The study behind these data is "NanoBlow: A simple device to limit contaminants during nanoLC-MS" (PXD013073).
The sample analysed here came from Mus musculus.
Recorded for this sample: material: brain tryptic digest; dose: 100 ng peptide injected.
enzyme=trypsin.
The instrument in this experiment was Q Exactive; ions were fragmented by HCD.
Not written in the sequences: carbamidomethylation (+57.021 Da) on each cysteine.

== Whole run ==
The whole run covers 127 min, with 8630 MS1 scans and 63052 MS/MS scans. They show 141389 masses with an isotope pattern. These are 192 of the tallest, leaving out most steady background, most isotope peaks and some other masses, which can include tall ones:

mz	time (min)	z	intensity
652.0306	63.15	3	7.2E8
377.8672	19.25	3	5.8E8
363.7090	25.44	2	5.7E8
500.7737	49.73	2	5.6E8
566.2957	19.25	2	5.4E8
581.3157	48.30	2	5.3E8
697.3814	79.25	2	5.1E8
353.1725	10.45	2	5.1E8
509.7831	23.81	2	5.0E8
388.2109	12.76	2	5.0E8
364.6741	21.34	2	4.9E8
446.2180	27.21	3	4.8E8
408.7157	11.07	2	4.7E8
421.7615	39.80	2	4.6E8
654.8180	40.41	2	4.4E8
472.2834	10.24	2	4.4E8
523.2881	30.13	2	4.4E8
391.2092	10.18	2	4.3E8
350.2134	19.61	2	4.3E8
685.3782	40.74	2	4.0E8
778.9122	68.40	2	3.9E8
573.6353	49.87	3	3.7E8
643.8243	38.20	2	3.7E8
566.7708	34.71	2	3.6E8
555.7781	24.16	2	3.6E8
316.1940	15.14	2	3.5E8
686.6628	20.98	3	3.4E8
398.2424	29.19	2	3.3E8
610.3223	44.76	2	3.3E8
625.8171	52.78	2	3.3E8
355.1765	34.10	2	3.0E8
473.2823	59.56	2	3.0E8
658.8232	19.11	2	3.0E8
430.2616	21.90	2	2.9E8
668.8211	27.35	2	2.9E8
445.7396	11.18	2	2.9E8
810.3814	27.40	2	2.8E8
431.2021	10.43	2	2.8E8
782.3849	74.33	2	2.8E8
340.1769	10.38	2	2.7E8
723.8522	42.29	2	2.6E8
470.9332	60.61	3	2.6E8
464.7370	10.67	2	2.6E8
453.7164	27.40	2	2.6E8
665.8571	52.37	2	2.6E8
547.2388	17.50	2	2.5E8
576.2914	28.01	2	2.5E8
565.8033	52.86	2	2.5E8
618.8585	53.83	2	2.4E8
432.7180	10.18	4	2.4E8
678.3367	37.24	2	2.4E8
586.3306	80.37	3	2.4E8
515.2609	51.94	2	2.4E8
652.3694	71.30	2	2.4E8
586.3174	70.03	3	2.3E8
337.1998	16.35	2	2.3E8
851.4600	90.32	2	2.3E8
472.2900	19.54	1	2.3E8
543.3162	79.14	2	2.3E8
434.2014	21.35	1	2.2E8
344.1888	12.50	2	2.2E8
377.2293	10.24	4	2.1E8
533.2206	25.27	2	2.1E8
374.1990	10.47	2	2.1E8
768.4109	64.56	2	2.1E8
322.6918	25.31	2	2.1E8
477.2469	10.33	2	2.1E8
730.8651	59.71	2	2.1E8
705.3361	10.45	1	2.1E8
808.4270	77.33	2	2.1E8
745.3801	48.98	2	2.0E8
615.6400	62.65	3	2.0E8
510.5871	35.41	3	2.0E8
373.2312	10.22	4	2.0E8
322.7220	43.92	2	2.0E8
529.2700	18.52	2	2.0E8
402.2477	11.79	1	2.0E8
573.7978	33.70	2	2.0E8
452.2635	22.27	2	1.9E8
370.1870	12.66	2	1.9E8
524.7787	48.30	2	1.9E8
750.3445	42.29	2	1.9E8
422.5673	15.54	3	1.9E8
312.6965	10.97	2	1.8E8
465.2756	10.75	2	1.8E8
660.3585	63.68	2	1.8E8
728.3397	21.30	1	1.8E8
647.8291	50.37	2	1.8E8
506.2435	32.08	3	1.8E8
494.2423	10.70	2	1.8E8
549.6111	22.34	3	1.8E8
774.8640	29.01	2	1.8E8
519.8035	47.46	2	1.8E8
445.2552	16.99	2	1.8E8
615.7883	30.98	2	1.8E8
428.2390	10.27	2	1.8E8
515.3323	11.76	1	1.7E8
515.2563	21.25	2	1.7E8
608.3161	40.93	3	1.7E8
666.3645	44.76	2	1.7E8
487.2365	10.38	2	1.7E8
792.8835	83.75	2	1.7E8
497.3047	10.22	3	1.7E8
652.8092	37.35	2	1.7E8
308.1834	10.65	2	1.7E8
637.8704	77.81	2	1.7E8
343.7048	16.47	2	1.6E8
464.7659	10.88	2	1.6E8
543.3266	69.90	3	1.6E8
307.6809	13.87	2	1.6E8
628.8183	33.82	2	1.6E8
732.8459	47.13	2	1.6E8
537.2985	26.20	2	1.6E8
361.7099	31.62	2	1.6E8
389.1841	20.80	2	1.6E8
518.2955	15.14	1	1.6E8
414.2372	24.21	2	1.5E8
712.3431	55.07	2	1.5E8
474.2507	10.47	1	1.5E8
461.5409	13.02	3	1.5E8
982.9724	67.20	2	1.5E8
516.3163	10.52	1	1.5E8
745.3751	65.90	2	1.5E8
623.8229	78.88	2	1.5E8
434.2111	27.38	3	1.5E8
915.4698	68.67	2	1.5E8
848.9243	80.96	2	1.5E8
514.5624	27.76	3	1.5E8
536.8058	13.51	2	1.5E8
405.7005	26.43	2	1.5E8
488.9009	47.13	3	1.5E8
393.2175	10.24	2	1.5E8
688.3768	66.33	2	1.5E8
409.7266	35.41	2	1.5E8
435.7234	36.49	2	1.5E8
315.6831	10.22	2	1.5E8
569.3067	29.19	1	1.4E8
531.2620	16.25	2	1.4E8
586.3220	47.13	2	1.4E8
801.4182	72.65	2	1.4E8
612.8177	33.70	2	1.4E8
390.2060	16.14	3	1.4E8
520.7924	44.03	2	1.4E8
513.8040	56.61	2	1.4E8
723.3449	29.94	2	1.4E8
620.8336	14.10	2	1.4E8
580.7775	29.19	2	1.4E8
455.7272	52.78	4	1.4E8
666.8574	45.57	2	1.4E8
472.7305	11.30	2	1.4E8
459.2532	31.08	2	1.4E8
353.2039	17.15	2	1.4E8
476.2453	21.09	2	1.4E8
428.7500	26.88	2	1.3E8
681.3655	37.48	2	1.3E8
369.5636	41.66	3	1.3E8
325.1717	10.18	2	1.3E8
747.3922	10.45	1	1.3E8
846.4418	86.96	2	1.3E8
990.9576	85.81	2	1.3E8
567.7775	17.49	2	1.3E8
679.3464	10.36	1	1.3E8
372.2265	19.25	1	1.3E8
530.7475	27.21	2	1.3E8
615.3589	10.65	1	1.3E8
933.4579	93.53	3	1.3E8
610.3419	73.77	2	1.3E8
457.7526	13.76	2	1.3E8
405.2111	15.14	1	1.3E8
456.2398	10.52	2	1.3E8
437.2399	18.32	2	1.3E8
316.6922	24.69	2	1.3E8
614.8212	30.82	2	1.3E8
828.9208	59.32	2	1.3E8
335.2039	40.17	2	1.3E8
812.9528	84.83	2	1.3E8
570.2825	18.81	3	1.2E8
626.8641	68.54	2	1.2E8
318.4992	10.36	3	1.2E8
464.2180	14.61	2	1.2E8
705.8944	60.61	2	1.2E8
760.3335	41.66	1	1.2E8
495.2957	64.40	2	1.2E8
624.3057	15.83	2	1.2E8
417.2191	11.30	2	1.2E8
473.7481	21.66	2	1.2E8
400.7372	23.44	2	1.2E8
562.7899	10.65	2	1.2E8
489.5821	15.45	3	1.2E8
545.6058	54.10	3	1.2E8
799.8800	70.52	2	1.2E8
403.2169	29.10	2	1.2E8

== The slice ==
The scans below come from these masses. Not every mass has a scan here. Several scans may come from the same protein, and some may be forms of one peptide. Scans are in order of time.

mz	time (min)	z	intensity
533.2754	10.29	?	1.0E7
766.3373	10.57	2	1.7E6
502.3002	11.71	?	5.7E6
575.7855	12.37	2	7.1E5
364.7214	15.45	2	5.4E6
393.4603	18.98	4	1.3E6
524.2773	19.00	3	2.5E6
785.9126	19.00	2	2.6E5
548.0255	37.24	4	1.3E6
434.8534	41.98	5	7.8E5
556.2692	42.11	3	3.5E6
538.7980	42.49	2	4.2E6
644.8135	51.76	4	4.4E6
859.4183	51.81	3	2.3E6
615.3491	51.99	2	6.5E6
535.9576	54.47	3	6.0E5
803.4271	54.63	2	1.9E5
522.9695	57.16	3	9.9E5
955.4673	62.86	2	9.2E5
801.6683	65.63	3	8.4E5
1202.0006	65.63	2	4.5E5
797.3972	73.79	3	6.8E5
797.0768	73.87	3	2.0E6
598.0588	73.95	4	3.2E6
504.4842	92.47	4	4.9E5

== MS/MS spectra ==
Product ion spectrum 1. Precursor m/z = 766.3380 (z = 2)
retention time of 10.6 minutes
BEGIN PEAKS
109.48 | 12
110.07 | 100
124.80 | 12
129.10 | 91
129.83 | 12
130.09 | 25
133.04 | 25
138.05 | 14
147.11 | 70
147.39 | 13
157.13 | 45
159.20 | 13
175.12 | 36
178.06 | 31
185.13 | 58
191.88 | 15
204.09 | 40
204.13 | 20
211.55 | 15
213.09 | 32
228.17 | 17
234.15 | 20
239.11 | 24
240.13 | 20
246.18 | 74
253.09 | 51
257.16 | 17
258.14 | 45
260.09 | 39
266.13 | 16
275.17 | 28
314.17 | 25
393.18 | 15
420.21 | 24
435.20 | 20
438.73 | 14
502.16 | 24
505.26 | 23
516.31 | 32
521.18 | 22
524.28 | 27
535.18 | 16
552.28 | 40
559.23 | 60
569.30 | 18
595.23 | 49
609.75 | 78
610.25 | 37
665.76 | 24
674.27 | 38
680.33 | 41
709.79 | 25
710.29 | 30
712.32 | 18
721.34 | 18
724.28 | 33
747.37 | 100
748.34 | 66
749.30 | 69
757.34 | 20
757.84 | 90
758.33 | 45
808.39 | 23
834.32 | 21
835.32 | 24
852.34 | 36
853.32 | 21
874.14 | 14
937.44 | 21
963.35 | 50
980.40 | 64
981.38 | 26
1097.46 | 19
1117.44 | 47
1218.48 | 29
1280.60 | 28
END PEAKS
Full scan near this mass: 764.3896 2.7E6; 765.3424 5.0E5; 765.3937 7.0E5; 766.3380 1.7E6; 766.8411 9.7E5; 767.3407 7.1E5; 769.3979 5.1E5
Possible peptides:
1) LAETHQQECCQK | high, 99%
Fragment assignments: 147.11 y1, 275.17 y2, 435.20 y3, 595.23 y4, 724.28 y5, 852.34 y6, 980.40 y7, 1117.44 y8, 559.23 y8^2, 1218.48 y9, 609.75 y9^2, 674.27 y10^2, 709.79 y11^2, 185.13 b2, 314.17 b3, 552.28 b5, 680.33 b6, 808.39 b7, 937.44 b8, 1097.46 b9, 129.10 y1-H2O, 130.09 y1-NH3, 257.16 y2-H2O, 258.14 y2-NH3, 834.32 y6-H2O, 835.32 y6-NH3, 963.35 y7-NH3, 665.76 y10-NH3^2, 157.13 a2, 524.28 a5, 757.34 prec-H2O^2, 757.84 prec-NH3^2, 239.11 TH internal, 266.13 HQ internal, 110.07 immonium H, 133.04 immonium C(cam), 710.29 y11^2 M+1

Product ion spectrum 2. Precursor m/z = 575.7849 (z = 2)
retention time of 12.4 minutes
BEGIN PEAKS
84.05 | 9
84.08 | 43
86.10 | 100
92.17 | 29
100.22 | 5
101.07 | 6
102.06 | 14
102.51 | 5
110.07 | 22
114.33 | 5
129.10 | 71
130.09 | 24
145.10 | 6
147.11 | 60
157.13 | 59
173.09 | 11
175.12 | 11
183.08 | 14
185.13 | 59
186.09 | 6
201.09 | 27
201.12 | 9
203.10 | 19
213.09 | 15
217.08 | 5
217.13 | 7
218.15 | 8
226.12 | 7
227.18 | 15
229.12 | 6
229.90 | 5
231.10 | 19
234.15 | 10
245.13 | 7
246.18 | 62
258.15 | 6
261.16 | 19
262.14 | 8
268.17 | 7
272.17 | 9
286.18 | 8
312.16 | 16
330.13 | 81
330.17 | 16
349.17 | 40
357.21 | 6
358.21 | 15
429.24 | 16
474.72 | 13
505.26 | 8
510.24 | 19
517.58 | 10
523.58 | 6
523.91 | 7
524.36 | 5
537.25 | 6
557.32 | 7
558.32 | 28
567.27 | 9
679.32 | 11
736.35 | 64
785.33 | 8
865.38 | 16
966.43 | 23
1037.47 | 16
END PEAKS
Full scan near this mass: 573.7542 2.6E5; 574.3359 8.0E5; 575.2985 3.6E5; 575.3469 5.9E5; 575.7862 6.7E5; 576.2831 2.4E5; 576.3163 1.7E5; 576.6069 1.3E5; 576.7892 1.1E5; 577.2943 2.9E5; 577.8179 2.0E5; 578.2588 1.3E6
Possible peptides:
1) LATEGSSGATEK | high, 99%
Fragment assignments: 147.11 y1, 505.26 y5, 679.32 y7, 736.35 y8, 966.43 y10, 1037.47 y11, 185.13 b2, 286.18 b3, 129.10 y1-H2O, 130.09 y1-NH3, 258.15 y2-H2O, 474.72 y10-H2O^2, 510.24 y11-H2O^2, 268.17 b3-H2O, 157.13 a2, 567.27 prec-NH3^2, 84.05 immonium E-H2O, 84.08 immonium K-NH3, 86.10 immonium L/I, 102.06 immonium E

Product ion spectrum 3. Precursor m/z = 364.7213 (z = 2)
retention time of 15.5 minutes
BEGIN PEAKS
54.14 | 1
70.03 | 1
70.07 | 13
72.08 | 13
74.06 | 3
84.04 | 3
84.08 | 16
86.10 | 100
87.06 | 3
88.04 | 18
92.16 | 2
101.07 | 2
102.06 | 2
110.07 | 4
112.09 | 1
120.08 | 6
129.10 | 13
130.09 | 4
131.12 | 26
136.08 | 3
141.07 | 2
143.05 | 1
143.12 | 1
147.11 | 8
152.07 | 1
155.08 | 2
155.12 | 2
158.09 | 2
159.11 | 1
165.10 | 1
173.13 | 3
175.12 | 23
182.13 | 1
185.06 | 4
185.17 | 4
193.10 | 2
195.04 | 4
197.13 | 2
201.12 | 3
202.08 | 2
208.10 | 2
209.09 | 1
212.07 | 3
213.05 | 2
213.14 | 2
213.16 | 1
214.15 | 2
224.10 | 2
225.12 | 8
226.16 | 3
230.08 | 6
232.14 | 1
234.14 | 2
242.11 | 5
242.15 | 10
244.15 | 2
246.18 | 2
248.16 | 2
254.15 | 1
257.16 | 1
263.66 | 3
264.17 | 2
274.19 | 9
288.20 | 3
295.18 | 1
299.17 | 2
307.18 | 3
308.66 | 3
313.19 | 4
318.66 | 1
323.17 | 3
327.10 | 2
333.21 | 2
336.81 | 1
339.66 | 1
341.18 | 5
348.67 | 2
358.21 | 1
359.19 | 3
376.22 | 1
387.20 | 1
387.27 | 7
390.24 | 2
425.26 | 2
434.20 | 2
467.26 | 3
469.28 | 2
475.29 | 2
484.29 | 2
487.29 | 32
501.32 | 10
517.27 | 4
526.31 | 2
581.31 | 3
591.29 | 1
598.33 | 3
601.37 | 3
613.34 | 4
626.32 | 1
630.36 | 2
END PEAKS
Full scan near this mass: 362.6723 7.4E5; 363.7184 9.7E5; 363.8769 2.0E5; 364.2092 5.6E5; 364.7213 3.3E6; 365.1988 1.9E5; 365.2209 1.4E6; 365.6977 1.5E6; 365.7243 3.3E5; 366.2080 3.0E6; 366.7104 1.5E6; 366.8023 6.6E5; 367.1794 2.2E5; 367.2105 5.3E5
Possible peptides: no reliable match

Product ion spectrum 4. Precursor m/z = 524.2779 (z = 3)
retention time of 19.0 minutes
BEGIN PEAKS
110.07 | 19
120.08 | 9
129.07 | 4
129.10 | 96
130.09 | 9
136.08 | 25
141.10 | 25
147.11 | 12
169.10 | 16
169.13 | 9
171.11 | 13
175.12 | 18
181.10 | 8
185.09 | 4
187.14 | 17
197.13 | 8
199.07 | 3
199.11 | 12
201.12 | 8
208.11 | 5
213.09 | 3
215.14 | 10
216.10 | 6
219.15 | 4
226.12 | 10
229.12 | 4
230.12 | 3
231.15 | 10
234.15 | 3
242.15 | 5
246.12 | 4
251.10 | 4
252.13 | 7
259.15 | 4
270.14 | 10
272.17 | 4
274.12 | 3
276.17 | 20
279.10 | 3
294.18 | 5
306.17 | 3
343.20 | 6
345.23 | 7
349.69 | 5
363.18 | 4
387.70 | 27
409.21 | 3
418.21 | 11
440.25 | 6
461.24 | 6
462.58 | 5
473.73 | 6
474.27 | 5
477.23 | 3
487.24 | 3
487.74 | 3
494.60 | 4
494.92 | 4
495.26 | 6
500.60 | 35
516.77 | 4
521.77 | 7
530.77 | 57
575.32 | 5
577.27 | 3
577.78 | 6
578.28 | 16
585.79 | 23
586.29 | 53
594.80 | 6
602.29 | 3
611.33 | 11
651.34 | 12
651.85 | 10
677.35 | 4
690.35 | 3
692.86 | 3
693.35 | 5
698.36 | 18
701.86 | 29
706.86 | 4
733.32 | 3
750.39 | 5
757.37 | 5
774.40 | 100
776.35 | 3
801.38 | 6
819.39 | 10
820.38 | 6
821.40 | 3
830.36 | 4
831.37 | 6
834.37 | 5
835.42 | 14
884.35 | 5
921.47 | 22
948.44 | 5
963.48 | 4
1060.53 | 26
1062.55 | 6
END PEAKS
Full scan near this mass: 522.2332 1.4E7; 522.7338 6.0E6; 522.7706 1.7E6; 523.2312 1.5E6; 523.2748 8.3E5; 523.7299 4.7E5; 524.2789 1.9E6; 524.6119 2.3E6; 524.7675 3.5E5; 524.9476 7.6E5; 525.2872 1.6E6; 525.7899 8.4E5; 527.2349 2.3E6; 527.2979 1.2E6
Possible peptides:
1) APTIQPQHSHEAVR | high, 99%
Fragment assignments: 175.12 y1, 345.23 y3, 474.27 y4, 611.33 y5, 306.17 y5^2, 698.36 y6, 349.69 y6^2, 835.42 y7, 418.21 y7^2, 963.48 y8, 1060.53 y9, 530.77 y9^2, 594.80 y10^2, 651.34 y11^2, 701.86 y12^2, 750.39 y13^2, 500.60 y13^3, 169.10 b2, 270.14 b3, 409.21 y7-H2O^2, 473.73 y8-NH3^2, 521.77 y9-H2O^2, 585.79 y10-H2O^2, 586.29 y10-NH3^2, 692.86 y12-H2O^2, 693.35 y12-NH3^2, 252.13 b3-H2O, 690.35 b13-NH3^2, 141.10 a2, 242.15 a3, 343.20 TIQ internal, 363.18 PQH internal, 440.25 PTIQ internal, 110.07 immonium H

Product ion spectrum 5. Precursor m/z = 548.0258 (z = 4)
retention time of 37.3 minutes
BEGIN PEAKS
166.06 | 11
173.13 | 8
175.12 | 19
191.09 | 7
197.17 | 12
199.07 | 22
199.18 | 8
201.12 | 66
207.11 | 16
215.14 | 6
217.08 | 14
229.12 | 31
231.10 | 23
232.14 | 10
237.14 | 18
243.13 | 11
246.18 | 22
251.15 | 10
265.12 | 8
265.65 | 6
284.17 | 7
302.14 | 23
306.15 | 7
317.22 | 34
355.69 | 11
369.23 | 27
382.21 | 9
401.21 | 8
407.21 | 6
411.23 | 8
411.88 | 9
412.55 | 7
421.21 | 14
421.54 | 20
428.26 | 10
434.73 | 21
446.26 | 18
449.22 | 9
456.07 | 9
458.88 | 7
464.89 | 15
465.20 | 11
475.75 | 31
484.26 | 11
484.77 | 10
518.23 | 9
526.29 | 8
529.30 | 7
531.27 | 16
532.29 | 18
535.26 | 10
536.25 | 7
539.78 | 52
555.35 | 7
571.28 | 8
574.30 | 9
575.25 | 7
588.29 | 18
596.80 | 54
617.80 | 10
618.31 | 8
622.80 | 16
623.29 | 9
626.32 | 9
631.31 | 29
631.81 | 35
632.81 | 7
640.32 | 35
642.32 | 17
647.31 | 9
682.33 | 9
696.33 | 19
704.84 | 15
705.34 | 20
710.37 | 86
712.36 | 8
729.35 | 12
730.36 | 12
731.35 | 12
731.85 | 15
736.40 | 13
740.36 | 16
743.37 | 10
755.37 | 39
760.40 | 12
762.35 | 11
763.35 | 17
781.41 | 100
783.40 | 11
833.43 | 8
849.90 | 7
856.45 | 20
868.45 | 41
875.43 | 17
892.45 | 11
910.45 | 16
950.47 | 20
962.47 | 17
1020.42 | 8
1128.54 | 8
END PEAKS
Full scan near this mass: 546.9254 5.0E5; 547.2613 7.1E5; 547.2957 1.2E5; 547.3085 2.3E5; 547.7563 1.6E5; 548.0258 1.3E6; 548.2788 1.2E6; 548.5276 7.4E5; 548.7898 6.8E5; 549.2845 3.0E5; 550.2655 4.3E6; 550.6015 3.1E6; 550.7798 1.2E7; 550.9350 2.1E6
Possible peptides:
1) KLLEAHEEQNSEAYTEAVK | high, 99%
Fragment assignments: 246.18 y2, 317.22 y3, 446.26 y4, 710.37 y6, 355.69 y6^2, 781.41 y7, 910.45 y8, 555.35 b5, 411.23 b7^2, 475.75 b8^2, 539.78 b9^2, 596.80 b10^2, 640.32 b11^2, 704.84 b12^2, 740.36 b13^2, 428.26 y4-H2O, 529.30 y5-H2O, 382.21 y7-H2O^2, 892.45 y8-H2O, 531.27 b9-NH3^2, 588.29 b10-NH3^2, 631.31 b11-H2O^2, 631.81 b11-NH3^2, 696.33 b12-NH3^2, 731.35 b13-H2O^2, 731.85 b13-NH3^2, 730.36 prec^3, 199.07 SE-H2O internal, 215.14 LE-CO internal, 217.08 SE internal, 231.10 TE internal, 243.13 LE internal, 265.12 YT internal, 302.14 TEA internal, 401.21 TEAV internal, 705.34 b12^2 M+1
Another precursor seems to contribute: ARPTTDSFDDYPPR/3 at m/z 546.59, with 175.12 y1, 369.23 y3, 532.29 y4, 642.32 b6, 647.31 y5, 729.35 b7, 762.35 y6

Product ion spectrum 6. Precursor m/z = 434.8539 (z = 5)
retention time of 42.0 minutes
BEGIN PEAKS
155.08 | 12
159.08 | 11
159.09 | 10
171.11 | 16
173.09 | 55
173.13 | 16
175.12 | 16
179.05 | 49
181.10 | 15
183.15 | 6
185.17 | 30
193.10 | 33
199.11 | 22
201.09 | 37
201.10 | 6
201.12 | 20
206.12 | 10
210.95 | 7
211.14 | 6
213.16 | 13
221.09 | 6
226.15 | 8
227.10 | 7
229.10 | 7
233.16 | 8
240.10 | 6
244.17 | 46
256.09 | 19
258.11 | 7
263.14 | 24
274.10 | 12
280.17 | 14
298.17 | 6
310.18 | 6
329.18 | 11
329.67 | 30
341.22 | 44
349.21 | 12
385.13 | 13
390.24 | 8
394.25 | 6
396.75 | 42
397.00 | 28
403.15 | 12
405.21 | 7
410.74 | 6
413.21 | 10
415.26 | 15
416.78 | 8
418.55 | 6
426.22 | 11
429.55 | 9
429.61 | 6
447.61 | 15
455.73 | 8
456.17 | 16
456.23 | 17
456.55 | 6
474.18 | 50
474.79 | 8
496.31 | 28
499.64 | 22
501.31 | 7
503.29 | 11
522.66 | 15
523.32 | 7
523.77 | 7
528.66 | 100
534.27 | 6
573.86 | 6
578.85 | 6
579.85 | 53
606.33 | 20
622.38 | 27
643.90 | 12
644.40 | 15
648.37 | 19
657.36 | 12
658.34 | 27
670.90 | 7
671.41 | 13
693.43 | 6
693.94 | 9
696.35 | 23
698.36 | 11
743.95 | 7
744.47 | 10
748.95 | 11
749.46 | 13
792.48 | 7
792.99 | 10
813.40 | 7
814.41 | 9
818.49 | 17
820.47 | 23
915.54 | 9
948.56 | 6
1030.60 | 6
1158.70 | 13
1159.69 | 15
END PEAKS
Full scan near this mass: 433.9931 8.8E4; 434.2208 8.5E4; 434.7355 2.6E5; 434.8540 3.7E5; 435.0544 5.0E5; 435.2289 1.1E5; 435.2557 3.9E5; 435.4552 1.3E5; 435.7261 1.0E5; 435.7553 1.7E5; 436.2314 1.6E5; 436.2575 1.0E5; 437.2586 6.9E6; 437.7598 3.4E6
Possible peptides:
1) AEGTDIPTVKPLKPRPEPPK | high, 99%
Fragment assignments: 244.17 y2, 341.22 y3, 171.11 y3^2, 820.47 y7, 410.74 y7^2, 948.56 y8, 474.79 y8^2, 1158.70 y10, 579.85 y10^2, 643.90 y11^2, 429.61 y11^3, 693.43 y12^2, 743.95 y13^2, 496.31 y13^3, 792.48 y14^2, 528.66 y14^3, 201.09 b2, 258.11 b3, 474.18 b5, 226.15 y2-H2O, 240.10 b3-H2O, 456.17 b5-H2O, 173.09 a2, 256.09 GTD-H2O internal, 274.10 GTD internal, 280.17 PTV-H2O internal, 298.17 PTV internal, 403.15 EGTD internal, 523.32 PTVKP internal, 644.40 y11^2 M+1, 693.94 y12^2 M+1, 792.99 y14^2 M+1

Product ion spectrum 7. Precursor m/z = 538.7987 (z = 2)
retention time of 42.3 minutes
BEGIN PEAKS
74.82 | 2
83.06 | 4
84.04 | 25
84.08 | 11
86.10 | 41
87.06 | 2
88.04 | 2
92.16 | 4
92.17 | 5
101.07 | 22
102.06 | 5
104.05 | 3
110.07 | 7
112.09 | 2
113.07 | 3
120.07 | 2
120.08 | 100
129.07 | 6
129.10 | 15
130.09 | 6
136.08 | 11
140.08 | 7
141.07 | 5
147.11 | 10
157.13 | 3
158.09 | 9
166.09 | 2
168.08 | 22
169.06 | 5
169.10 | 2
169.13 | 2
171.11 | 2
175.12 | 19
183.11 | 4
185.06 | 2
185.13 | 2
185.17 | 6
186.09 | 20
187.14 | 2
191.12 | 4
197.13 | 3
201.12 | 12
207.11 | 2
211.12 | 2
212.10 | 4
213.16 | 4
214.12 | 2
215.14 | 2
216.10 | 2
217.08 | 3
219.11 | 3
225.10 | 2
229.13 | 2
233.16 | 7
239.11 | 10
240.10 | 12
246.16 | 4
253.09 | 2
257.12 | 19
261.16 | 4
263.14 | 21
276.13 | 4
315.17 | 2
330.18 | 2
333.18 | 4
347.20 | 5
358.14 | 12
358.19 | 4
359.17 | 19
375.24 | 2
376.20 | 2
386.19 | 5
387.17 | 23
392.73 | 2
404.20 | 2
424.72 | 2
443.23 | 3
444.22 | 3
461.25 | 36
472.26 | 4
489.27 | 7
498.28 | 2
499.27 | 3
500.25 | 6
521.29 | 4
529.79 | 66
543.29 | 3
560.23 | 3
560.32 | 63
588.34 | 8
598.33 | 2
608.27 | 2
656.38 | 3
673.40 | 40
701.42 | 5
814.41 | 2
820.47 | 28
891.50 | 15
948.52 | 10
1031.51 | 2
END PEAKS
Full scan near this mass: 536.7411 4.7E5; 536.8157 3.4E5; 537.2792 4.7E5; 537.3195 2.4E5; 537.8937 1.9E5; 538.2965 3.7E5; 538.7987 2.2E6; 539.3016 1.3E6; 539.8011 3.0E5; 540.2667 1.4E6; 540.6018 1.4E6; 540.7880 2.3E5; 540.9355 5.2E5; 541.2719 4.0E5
Possible peptides:
1) QGAFLVNTAR | high, 99%
Fragment assignments: 175.12 y1, 246.16 y2, 347.20 y3, 461.25 y4, 560.32 y5, 673.40 y6, 820.47 y7, 891.50 y8, 948.52 y9, 186.09 b2, 257.12 b3, 404.20 b4, 330.18 y3-NH3, 443.23 y4-H2O, 543.29 y5-NH3, 656.38 y6-NH3, 168.08 b2-H2O, 169.06 b2-NH3, 239.11 b3-H2O, 240.10 b3-NH3, 386.19 b4-H2O, 387.17 b4-NH3, 499.27 b5-H2O, 500.25 b5-NH3, 814.41 b8-NH3, 101.07 a1, 158.09 a2, 229.13 a3, 376.20 a4, 529.79 prec-H2O^2, 129.07 GA internal, 185.17 LV-CO internal, 191.12 AF-CO internal, 213.16 LV internal, 214.12 VN internal, 216.10 NT internal, 219.11 AF internal, 233.16 FL-CO internal, 261.16 FL internal, 276.13 GAF internal, 315.17 VNT internal, 84.04 immonium Q-NH3, 86.10 immonium L/I, 87.06 immonium N, 112.09 immonium R-NH3, 120.08 immonium F

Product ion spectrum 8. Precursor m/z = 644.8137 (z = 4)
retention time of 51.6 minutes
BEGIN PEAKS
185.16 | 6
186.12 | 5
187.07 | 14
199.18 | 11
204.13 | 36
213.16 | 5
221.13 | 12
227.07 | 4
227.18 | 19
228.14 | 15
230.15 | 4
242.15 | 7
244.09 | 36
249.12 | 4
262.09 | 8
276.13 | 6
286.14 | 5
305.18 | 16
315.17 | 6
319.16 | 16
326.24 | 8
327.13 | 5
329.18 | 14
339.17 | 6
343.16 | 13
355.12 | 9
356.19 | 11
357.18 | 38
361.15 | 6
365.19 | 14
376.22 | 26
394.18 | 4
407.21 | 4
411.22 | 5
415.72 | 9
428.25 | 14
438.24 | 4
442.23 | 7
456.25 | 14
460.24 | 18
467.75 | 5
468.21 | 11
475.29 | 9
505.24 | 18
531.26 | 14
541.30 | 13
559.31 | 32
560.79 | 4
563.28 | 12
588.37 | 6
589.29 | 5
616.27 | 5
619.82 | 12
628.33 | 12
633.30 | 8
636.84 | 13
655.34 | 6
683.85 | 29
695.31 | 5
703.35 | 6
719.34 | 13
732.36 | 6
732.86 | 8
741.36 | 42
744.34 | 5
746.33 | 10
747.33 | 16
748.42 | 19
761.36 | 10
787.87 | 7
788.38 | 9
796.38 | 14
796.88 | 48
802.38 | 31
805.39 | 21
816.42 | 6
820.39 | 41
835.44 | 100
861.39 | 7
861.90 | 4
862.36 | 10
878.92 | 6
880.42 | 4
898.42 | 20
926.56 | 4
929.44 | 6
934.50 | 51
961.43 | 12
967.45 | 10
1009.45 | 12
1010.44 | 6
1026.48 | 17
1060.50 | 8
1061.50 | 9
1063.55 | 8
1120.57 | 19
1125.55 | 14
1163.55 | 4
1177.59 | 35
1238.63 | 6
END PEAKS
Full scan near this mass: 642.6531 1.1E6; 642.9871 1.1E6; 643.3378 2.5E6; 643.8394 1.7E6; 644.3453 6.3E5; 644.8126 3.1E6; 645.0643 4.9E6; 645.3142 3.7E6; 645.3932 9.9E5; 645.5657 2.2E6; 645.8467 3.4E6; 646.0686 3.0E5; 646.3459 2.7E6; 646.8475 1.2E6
Possible peptides:
1) KTETVCTFQDGALVQHQQWDGK | high, 99%
Fragment assignments: 204.13 y2, 319.16 y3, 505.24 y4, 633.30 y5, 761.36 y6, 898.42 y7, 1026.48 y8, 1125.55 y9, 563.28 y9^2, 1238.63 y10, 619.82 y10^2, 655.34 y11^2, 683.85 y12^2, 741.36 y13^2, 805.39 y14^2, 878.92 y15^2, 929.44 y16^2, 1009.45 y17^2, 230.15 b2, 460.24 b4, 559.31 b5, 719.34 b6, 820.39 b7, 967.45 b8, 186.12 y2-H2O, 616.27 y5-NH3, 744.34 y6-NH3, 880.42 y7-H2O, 732.36 y13-H2O^2, 732.86 y13-NH3^2, 796.38 y14-H2O^2, 796.88 y14-NH3^2, 442.23 b4-H2O, 541.30 b5-H2O, 802.38 b7-H2O, 242.15 GAL internal, 244.09 DGA internal, 357.18 DGAL internal, 361.15 TVC internal, 365.19 VQH internal, 394.18 QHQ internal

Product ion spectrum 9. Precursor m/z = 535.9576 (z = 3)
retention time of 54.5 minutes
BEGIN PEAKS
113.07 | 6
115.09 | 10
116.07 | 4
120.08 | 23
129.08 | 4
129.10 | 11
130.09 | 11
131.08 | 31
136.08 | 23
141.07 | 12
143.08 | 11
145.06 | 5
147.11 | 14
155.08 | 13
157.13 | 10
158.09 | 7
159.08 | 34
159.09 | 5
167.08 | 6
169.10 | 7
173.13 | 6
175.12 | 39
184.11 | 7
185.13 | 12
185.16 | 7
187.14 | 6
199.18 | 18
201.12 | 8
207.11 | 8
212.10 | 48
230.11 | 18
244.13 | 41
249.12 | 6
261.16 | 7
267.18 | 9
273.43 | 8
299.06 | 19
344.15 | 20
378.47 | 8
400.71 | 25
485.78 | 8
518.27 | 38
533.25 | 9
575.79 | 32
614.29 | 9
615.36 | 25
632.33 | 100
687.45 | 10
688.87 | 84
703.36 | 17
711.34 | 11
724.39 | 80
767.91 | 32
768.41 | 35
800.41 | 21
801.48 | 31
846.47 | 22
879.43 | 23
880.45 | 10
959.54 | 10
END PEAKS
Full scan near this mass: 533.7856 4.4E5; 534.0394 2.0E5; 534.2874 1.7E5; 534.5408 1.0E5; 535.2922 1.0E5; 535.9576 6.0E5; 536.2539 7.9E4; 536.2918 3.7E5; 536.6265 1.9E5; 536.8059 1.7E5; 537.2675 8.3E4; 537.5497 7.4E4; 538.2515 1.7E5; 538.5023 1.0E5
Possible peptides:
1) ASALIDRPAPYFER | high, 99%
Fragment assignments: 175.12 y1, 614.29 y4, 711.34 y5, 879.43 y7, 518.27 y8^2, 575.79 y9^2, 632.33 y10^2, 688.87 y11^2, 724.39 y12^2, 767.91 y13^2, 159.08 b2, 230.11 b3, 158.09 y1-NH3, 141.07 b2-H2O, 212.10 b3-H2O, 131.08 a2, 157.13 AL-CO internal, 169.10 PA internal, 185.13 AL internal, 120.08 immonium F, 136.08 immonium Y, 768.41 y13^2 M+1

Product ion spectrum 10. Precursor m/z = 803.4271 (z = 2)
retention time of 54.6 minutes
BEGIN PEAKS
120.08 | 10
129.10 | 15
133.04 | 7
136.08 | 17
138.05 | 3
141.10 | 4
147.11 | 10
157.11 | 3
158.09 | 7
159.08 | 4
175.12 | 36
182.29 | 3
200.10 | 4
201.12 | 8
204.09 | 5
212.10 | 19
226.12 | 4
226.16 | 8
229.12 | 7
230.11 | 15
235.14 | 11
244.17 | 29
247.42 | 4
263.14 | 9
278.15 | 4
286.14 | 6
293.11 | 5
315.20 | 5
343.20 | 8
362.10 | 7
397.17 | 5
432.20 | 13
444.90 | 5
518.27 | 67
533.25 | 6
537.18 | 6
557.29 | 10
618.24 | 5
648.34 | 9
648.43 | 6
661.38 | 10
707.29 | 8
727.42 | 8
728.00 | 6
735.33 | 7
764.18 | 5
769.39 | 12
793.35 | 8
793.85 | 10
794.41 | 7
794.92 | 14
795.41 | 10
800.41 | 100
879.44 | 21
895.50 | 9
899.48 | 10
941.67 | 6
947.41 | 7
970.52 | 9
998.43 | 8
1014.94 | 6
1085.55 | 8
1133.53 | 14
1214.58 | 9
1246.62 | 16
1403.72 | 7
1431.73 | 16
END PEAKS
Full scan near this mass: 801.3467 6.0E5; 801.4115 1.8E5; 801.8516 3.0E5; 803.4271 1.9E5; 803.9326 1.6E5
The same neutral mass as scan 9, at another charge and at about the same time. Recurring here: scan 9's b2, b3, y1, y7 and y8^2.
Possible peptides:
1) ASALIDRPAPYFER | high, 99%
Fragment assignments: 175.12 y1, 879.44 y7, 518.27 y8^2, 159.08 b2, 230.11 b3, 343.20 b4, 727.42 b7, 895.50 b9, 1431.73 b13, 157.11 y1-H2O, 158.09 y1-NH3, 1133.53 y9-NH3, 1246.62 y10-NH3, 212.10 b3-H2O, 315.20 a4, 794.41 prec-H2O^2, 794.92 prec-NH3^2, 120.08 immonium F, 136.08 immonium Y
Another precursor seems to contribute: VYEEDAVPGLTPCR/2 at m/z 803.38, with 263.14 b2, 432.20 y3, 533.25 y4, 707.29 b6, 800.41 y7, 899.48 y8, 970.52 y9, 1085.55 y10, 1214.58 y11

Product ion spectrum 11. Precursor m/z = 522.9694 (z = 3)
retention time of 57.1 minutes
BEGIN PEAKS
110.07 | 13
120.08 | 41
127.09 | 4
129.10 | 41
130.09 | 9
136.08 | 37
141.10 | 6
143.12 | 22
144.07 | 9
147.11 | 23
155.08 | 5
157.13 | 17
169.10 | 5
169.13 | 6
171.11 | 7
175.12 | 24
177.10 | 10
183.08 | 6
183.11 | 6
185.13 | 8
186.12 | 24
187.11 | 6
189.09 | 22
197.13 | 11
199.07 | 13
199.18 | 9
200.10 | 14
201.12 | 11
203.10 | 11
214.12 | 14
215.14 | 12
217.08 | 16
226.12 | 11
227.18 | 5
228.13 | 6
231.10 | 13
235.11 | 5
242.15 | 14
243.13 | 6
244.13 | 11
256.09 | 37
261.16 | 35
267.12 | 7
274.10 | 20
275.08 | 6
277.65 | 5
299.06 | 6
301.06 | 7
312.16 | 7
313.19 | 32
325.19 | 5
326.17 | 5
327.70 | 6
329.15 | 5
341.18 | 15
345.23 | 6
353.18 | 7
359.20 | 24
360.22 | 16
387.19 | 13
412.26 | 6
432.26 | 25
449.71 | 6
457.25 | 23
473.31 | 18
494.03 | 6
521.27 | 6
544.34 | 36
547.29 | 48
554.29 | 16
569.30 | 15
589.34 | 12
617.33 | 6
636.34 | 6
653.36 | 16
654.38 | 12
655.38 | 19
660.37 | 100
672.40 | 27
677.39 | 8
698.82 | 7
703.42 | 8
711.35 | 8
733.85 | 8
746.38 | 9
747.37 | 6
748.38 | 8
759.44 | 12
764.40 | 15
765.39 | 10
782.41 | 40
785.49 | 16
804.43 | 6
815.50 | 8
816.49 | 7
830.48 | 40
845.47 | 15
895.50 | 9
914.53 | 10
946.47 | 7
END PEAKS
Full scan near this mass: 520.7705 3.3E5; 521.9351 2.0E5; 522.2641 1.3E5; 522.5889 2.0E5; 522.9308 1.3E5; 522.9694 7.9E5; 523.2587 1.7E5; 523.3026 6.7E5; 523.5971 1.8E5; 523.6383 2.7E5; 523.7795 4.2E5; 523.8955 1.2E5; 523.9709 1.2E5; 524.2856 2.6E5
Possible peptides:
1) NVKDPVEIQALVNK | high, 99%
Fragment assignments: 147.11 y1, 261.16 y2, 360.22 y3, 473.31 y4, 544.34 y5, 672.40 y6, 785.49 y7, 914.53 y8, 677.39 y12^2, 214.12 b2, 457.25 b4, 554.29 b5, 277.65 b5^2, 653.36 b6, 782.41 b7, 895.50 b8, 129.10 y1-H2O, 130.09 y1-NH3, 244.13 y2-NH3, 655.38 y6-NH3, 325.19 b3-NH3, 636.34 b6-NH3, 764.40 b7-H2O, 765.39 b7-NH3, 186.12 a2, 312.16 DPV internal, 313.19 IQA internal, 326.17 PVE internal, 341.18 KDP internal, 412.26 QALV internal

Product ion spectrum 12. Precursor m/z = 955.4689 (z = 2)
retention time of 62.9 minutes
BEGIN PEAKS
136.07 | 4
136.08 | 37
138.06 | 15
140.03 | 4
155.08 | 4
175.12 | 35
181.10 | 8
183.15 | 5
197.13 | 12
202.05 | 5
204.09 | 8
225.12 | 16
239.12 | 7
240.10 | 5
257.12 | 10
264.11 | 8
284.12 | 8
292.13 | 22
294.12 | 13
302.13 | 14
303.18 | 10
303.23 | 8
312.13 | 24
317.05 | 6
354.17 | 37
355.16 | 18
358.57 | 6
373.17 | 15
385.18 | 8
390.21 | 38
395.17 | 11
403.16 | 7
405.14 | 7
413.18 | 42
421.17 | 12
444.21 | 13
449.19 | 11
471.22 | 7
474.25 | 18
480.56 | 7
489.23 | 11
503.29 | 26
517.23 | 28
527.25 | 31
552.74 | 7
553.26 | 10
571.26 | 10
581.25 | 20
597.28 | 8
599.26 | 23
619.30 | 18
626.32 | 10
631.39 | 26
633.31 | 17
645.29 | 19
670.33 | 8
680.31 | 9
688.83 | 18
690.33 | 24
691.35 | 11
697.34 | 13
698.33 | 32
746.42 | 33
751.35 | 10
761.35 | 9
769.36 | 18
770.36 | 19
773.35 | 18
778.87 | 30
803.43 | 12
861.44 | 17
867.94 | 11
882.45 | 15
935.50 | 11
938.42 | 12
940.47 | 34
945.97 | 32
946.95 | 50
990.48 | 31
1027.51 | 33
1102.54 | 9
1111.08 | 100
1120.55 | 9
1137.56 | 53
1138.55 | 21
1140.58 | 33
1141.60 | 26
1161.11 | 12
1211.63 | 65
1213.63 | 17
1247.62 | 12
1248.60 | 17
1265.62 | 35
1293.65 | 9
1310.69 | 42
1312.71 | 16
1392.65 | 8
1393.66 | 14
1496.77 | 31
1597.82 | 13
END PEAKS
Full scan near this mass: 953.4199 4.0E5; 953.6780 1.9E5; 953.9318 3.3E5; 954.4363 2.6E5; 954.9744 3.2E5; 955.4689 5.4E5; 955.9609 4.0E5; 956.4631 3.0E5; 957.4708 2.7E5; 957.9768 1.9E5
Possible peptides:
1) (pyro)-QLEYQQFEDDKLSQR | fairly high, 90%
Fragment assignments: 175.12 y1, 303.18 y2, 390.21 y3, 503.29 y4, 631.39 y5, 746.42 y6, 861.44 y7, 990.48 y8, 1137.56 y9, 1265.62 y10, 633.31 y10^2, 1393.66 y11, 697.34 y11^2, 778.87 y12^2, 225.12 b2, 354.17 b3, 517.23 b4, 645.29 b5, 773.35 b6, 1247.62 y10-H2O, 1248.60 y10-NH3, 688.83 y11-NH3^2, 770.36 y12-NH3^2, 197.13 a2, 489.23 a4, 946.95 prec-NH3^2, 403.16 EYQ-H2O internal, 421.17 EYQ internal, 136.08 immonium Y
Another precursor seems to contribute: SSHTWVALSHIAGLCNR/2 at m/z 954.99, with 312.13 b3, 413.18 b4, 449.19 y3, 599.26 b5, 619.30 y5, 690.33 y6, 698.33 b6, 769.36 b7, 803.43 y7, 882.45 b8, 940.47 y8, 1027.51 y9, 1211.63 y11, 1496.77 y13

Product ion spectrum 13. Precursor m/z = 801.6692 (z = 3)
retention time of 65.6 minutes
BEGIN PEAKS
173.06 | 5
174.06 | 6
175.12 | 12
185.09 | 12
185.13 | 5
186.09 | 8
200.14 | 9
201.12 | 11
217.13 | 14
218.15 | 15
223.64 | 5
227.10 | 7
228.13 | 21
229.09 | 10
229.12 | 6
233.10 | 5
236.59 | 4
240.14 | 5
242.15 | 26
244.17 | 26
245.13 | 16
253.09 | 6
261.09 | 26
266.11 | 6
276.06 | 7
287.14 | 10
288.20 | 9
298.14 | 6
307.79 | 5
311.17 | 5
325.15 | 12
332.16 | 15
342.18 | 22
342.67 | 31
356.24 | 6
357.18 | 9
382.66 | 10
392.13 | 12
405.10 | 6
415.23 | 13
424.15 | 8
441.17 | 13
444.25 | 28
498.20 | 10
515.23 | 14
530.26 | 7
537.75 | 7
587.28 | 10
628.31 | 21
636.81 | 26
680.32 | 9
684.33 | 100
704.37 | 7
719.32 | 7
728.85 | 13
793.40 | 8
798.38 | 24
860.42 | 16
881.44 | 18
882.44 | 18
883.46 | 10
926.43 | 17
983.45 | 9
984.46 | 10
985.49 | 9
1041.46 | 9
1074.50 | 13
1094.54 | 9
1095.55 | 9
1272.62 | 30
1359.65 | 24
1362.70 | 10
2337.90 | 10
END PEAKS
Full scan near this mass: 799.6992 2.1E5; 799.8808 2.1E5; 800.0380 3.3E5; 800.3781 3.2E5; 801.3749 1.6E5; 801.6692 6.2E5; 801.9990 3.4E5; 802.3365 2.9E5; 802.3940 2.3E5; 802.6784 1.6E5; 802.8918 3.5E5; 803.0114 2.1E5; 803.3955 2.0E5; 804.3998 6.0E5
Possible peptides:
1) (ac)-MLNNLTDCEDGDGGANPGDGNPK | high, 99%
Fragment assignments: 244.17 y2, 415.23 y4, 530.26 y5, 587.28 y6, 684.33 y7, 342.67 y7^2, 798.38 y8, 926.43 y10, 983.45 y11, 174.06 b1, 287.14 b2, 515.23 b4, 628.31 b5, 498.20 b4-NH3, 186.09 GGA internal, 342.18 LNN internal, 441.17 PGDGN internal, 984.46 y11 M+1

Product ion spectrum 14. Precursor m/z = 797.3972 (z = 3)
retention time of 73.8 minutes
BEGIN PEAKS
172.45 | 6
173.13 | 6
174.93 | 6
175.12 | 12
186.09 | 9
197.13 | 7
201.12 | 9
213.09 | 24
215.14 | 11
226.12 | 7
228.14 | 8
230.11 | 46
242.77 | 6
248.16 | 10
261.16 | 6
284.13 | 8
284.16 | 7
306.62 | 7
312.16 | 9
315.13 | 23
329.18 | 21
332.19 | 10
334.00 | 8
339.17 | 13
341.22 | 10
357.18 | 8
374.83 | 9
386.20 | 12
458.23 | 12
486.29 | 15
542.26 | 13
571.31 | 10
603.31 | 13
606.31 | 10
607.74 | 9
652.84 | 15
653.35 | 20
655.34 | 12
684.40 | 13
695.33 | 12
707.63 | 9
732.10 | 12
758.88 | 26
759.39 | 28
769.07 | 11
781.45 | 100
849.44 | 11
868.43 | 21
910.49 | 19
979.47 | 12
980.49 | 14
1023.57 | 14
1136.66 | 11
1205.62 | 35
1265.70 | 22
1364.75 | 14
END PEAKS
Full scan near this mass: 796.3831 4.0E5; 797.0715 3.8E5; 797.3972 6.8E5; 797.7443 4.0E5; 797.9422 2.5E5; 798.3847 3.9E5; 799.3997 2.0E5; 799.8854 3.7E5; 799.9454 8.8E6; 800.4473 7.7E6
Possible peptides:
1) GGAEVQIFAPDVPQMHVIDHTK via the M+1 peak | low, 40%
Fragment assignments: 248.16 y2, 980.49 y8, 1205.62 y10, 603.31 y10^2, 652.84 y11^2, 758.88 y13^2, 186.09 b3, 315.13 b4, 542.26 b6, 655.34 b7, 284.13 APD internal, 312.16 PDV internal, 332.19 IFA internal, 339.17 EVQ-H2O internal, 341.22 VQI internal, 357.18 EVQ internal, 653.35 y11^2 M+1, 759.39 y13^2 M+1

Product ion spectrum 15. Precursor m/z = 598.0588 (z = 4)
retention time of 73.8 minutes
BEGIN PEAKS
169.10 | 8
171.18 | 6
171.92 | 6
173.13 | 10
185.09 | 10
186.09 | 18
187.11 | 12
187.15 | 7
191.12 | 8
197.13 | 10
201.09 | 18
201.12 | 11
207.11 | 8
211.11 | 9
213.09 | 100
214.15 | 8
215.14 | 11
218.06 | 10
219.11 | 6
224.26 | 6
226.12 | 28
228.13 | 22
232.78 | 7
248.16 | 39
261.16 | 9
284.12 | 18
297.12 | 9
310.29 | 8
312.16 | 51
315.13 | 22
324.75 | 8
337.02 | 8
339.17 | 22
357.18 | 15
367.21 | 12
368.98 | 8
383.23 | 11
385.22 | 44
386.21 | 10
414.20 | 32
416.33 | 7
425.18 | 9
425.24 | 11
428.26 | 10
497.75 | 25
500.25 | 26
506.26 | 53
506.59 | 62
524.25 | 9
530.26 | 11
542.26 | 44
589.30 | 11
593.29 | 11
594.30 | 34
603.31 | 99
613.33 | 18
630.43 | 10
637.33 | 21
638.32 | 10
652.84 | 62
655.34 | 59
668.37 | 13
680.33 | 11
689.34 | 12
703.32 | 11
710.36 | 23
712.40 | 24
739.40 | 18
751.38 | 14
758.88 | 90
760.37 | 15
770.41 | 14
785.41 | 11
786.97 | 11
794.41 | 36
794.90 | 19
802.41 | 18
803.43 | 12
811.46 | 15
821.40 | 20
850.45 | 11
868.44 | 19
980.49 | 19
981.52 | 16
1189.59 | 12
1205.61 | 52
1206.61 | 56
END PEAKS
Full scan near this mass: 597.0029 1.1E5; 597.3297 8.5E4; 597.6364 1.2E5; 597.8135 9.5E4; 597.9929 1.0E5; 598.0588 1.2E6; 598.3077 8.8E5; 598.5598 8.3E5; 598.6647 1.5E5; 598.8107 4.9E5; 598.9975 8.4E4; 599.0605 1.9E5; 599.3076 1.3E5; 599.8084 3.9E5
Possible peptides:
1) GGAEVQIFAPDVPQMHVIDHTK | high, 99%
Fragment assignments: 248.16 y2, 385.22 y3, 500.25 y4, 613.33 y5, 712.40 y6, 425.24 y7^2, 980.49 y8, 1205.61 y10, 603.31 y10^2, 652.84 y11^2, 710.36 y12^2, 758.88 y13^2, 506.26 y13^3, 794.41 y14^2, 186.09 b3, 315.13 b4, 414.20 b5, 542.26 b6, 655.34 b7, 802.41 b8, 367.21 y3-H2O, 594.30 y10-H2O^2, 297.12 b4-H2O, 524.25 b6-H2O, 637.33 b7-H2O, 169.10 AP internal, 185.09 PD-CO internal, 191.12 FA-CO internal, 197.13 VP internal, 201.09 AE internal, 213.09 PD internal, 219.11 FA internal, 226.12 PQ internal, 228.13 VQ internal, 261.16 IF internal, 284.12 APD internal, 312.16 PDV internal, 339.17 EVQ-H2O internal, 357.18 EVQ internal, 593.29 PQMHV internal, 506.59 y13^3 M+1, 1206.61 y10 M+1

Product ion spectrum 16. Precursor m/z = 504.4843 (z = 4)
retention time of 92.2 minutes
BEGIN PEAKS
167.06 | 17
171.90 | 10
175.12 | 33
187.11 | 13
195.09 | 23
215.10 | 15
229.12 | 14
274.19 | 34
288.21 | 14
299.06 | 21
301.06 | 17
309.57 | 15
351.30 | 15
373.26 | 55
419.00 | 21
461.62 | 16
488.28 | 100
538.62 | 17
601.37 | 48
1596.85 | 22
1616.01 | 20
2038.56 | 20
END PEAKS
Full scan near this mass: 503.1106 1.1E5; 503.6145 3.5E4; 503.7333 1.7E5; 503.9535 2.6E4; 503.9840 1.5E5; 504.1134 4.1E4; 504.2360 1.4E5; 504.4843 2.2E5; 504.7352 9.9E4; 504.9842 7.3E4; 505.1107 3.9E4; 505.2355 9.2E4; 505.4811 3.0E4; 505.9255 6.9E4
Possible peptides: unidentified

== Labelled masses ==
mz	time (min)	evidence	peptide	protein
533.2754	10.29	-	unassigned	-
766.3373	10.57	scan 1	LAETHQQECCQK	Snx5
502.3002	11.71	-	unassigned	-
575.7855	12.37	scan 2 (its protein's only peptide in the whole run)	LATEGSSGATEK	Bsdc1 (rests on one peptide)
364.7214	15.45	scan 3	unassigned	-
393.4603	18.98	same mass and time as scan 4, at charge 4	APTIQPQHSHEAVR	Fam131b
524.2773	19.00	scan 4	APTIQPQHSHEAVR	Fam131b
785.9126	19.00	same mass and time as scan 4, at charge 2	APTIQPQHSHEAVR	Fam131b
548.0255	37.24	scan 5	KLLEAHEEQNSEAYTEAVK	Napb
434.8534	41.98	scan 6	AEGTDIPTVKPLKPRPEPPK	Zc2hc1a
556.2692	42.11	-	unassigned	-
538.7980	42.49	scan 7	QGAFLVNTAR	Ctbp1
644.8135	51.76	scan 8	KTETVCTFQDGALVQHQQWDGK	Fabp5
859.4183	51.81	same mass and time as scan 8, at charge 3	KTETVCTFQDGALVQHQQWDGK	Fabp5
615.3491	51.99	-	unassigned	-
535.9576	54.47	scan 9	ASALIDRPAPYFER	Epb41l3
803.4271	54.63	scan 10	ASALIDRPAPYFER	Epb41l3
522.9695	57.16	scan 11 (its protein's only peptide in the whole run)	NVKDPVEIQALVNK	Lyrm4 (rests on one peptide)
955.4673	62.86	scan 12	(pyro)-QLEYQQFEDDKLSQR	Epb41l3
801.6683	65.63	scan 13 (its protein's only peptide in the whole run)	(ac)-MLNNLTDCEDGDGGANPGDGNPK	Slc12a5 (or a close relative) (rests on one peptide)
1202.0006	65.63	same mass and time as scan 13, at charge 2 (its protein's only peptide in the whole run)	(ac)-MLNNLTDCEDGDGGANPGDGNPK	Slc12a5 (or a close relative) (rests on one peptide)
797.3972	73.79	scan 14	GGAEVQIFAPDVPQMHVIDHTK via the M+1 peak (only a guess)	Gatd3, if the peptide is right
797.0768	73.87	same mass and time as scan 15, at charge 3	GGAEVQIFAPDVPQMHVIDHTK	Gatd3
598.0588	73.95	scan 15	GGAEVQIFAPDVPQMHVIDHTK	Gatd3
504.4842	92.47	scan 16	unassigned	-

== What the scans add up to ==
- Scans 9, 10 and 12: 2 peptides of Band 4.1-like protein 3 (Epb41l3, Q9WV92). These scans cover residues 84-98 and 427-440 of its 929 residues.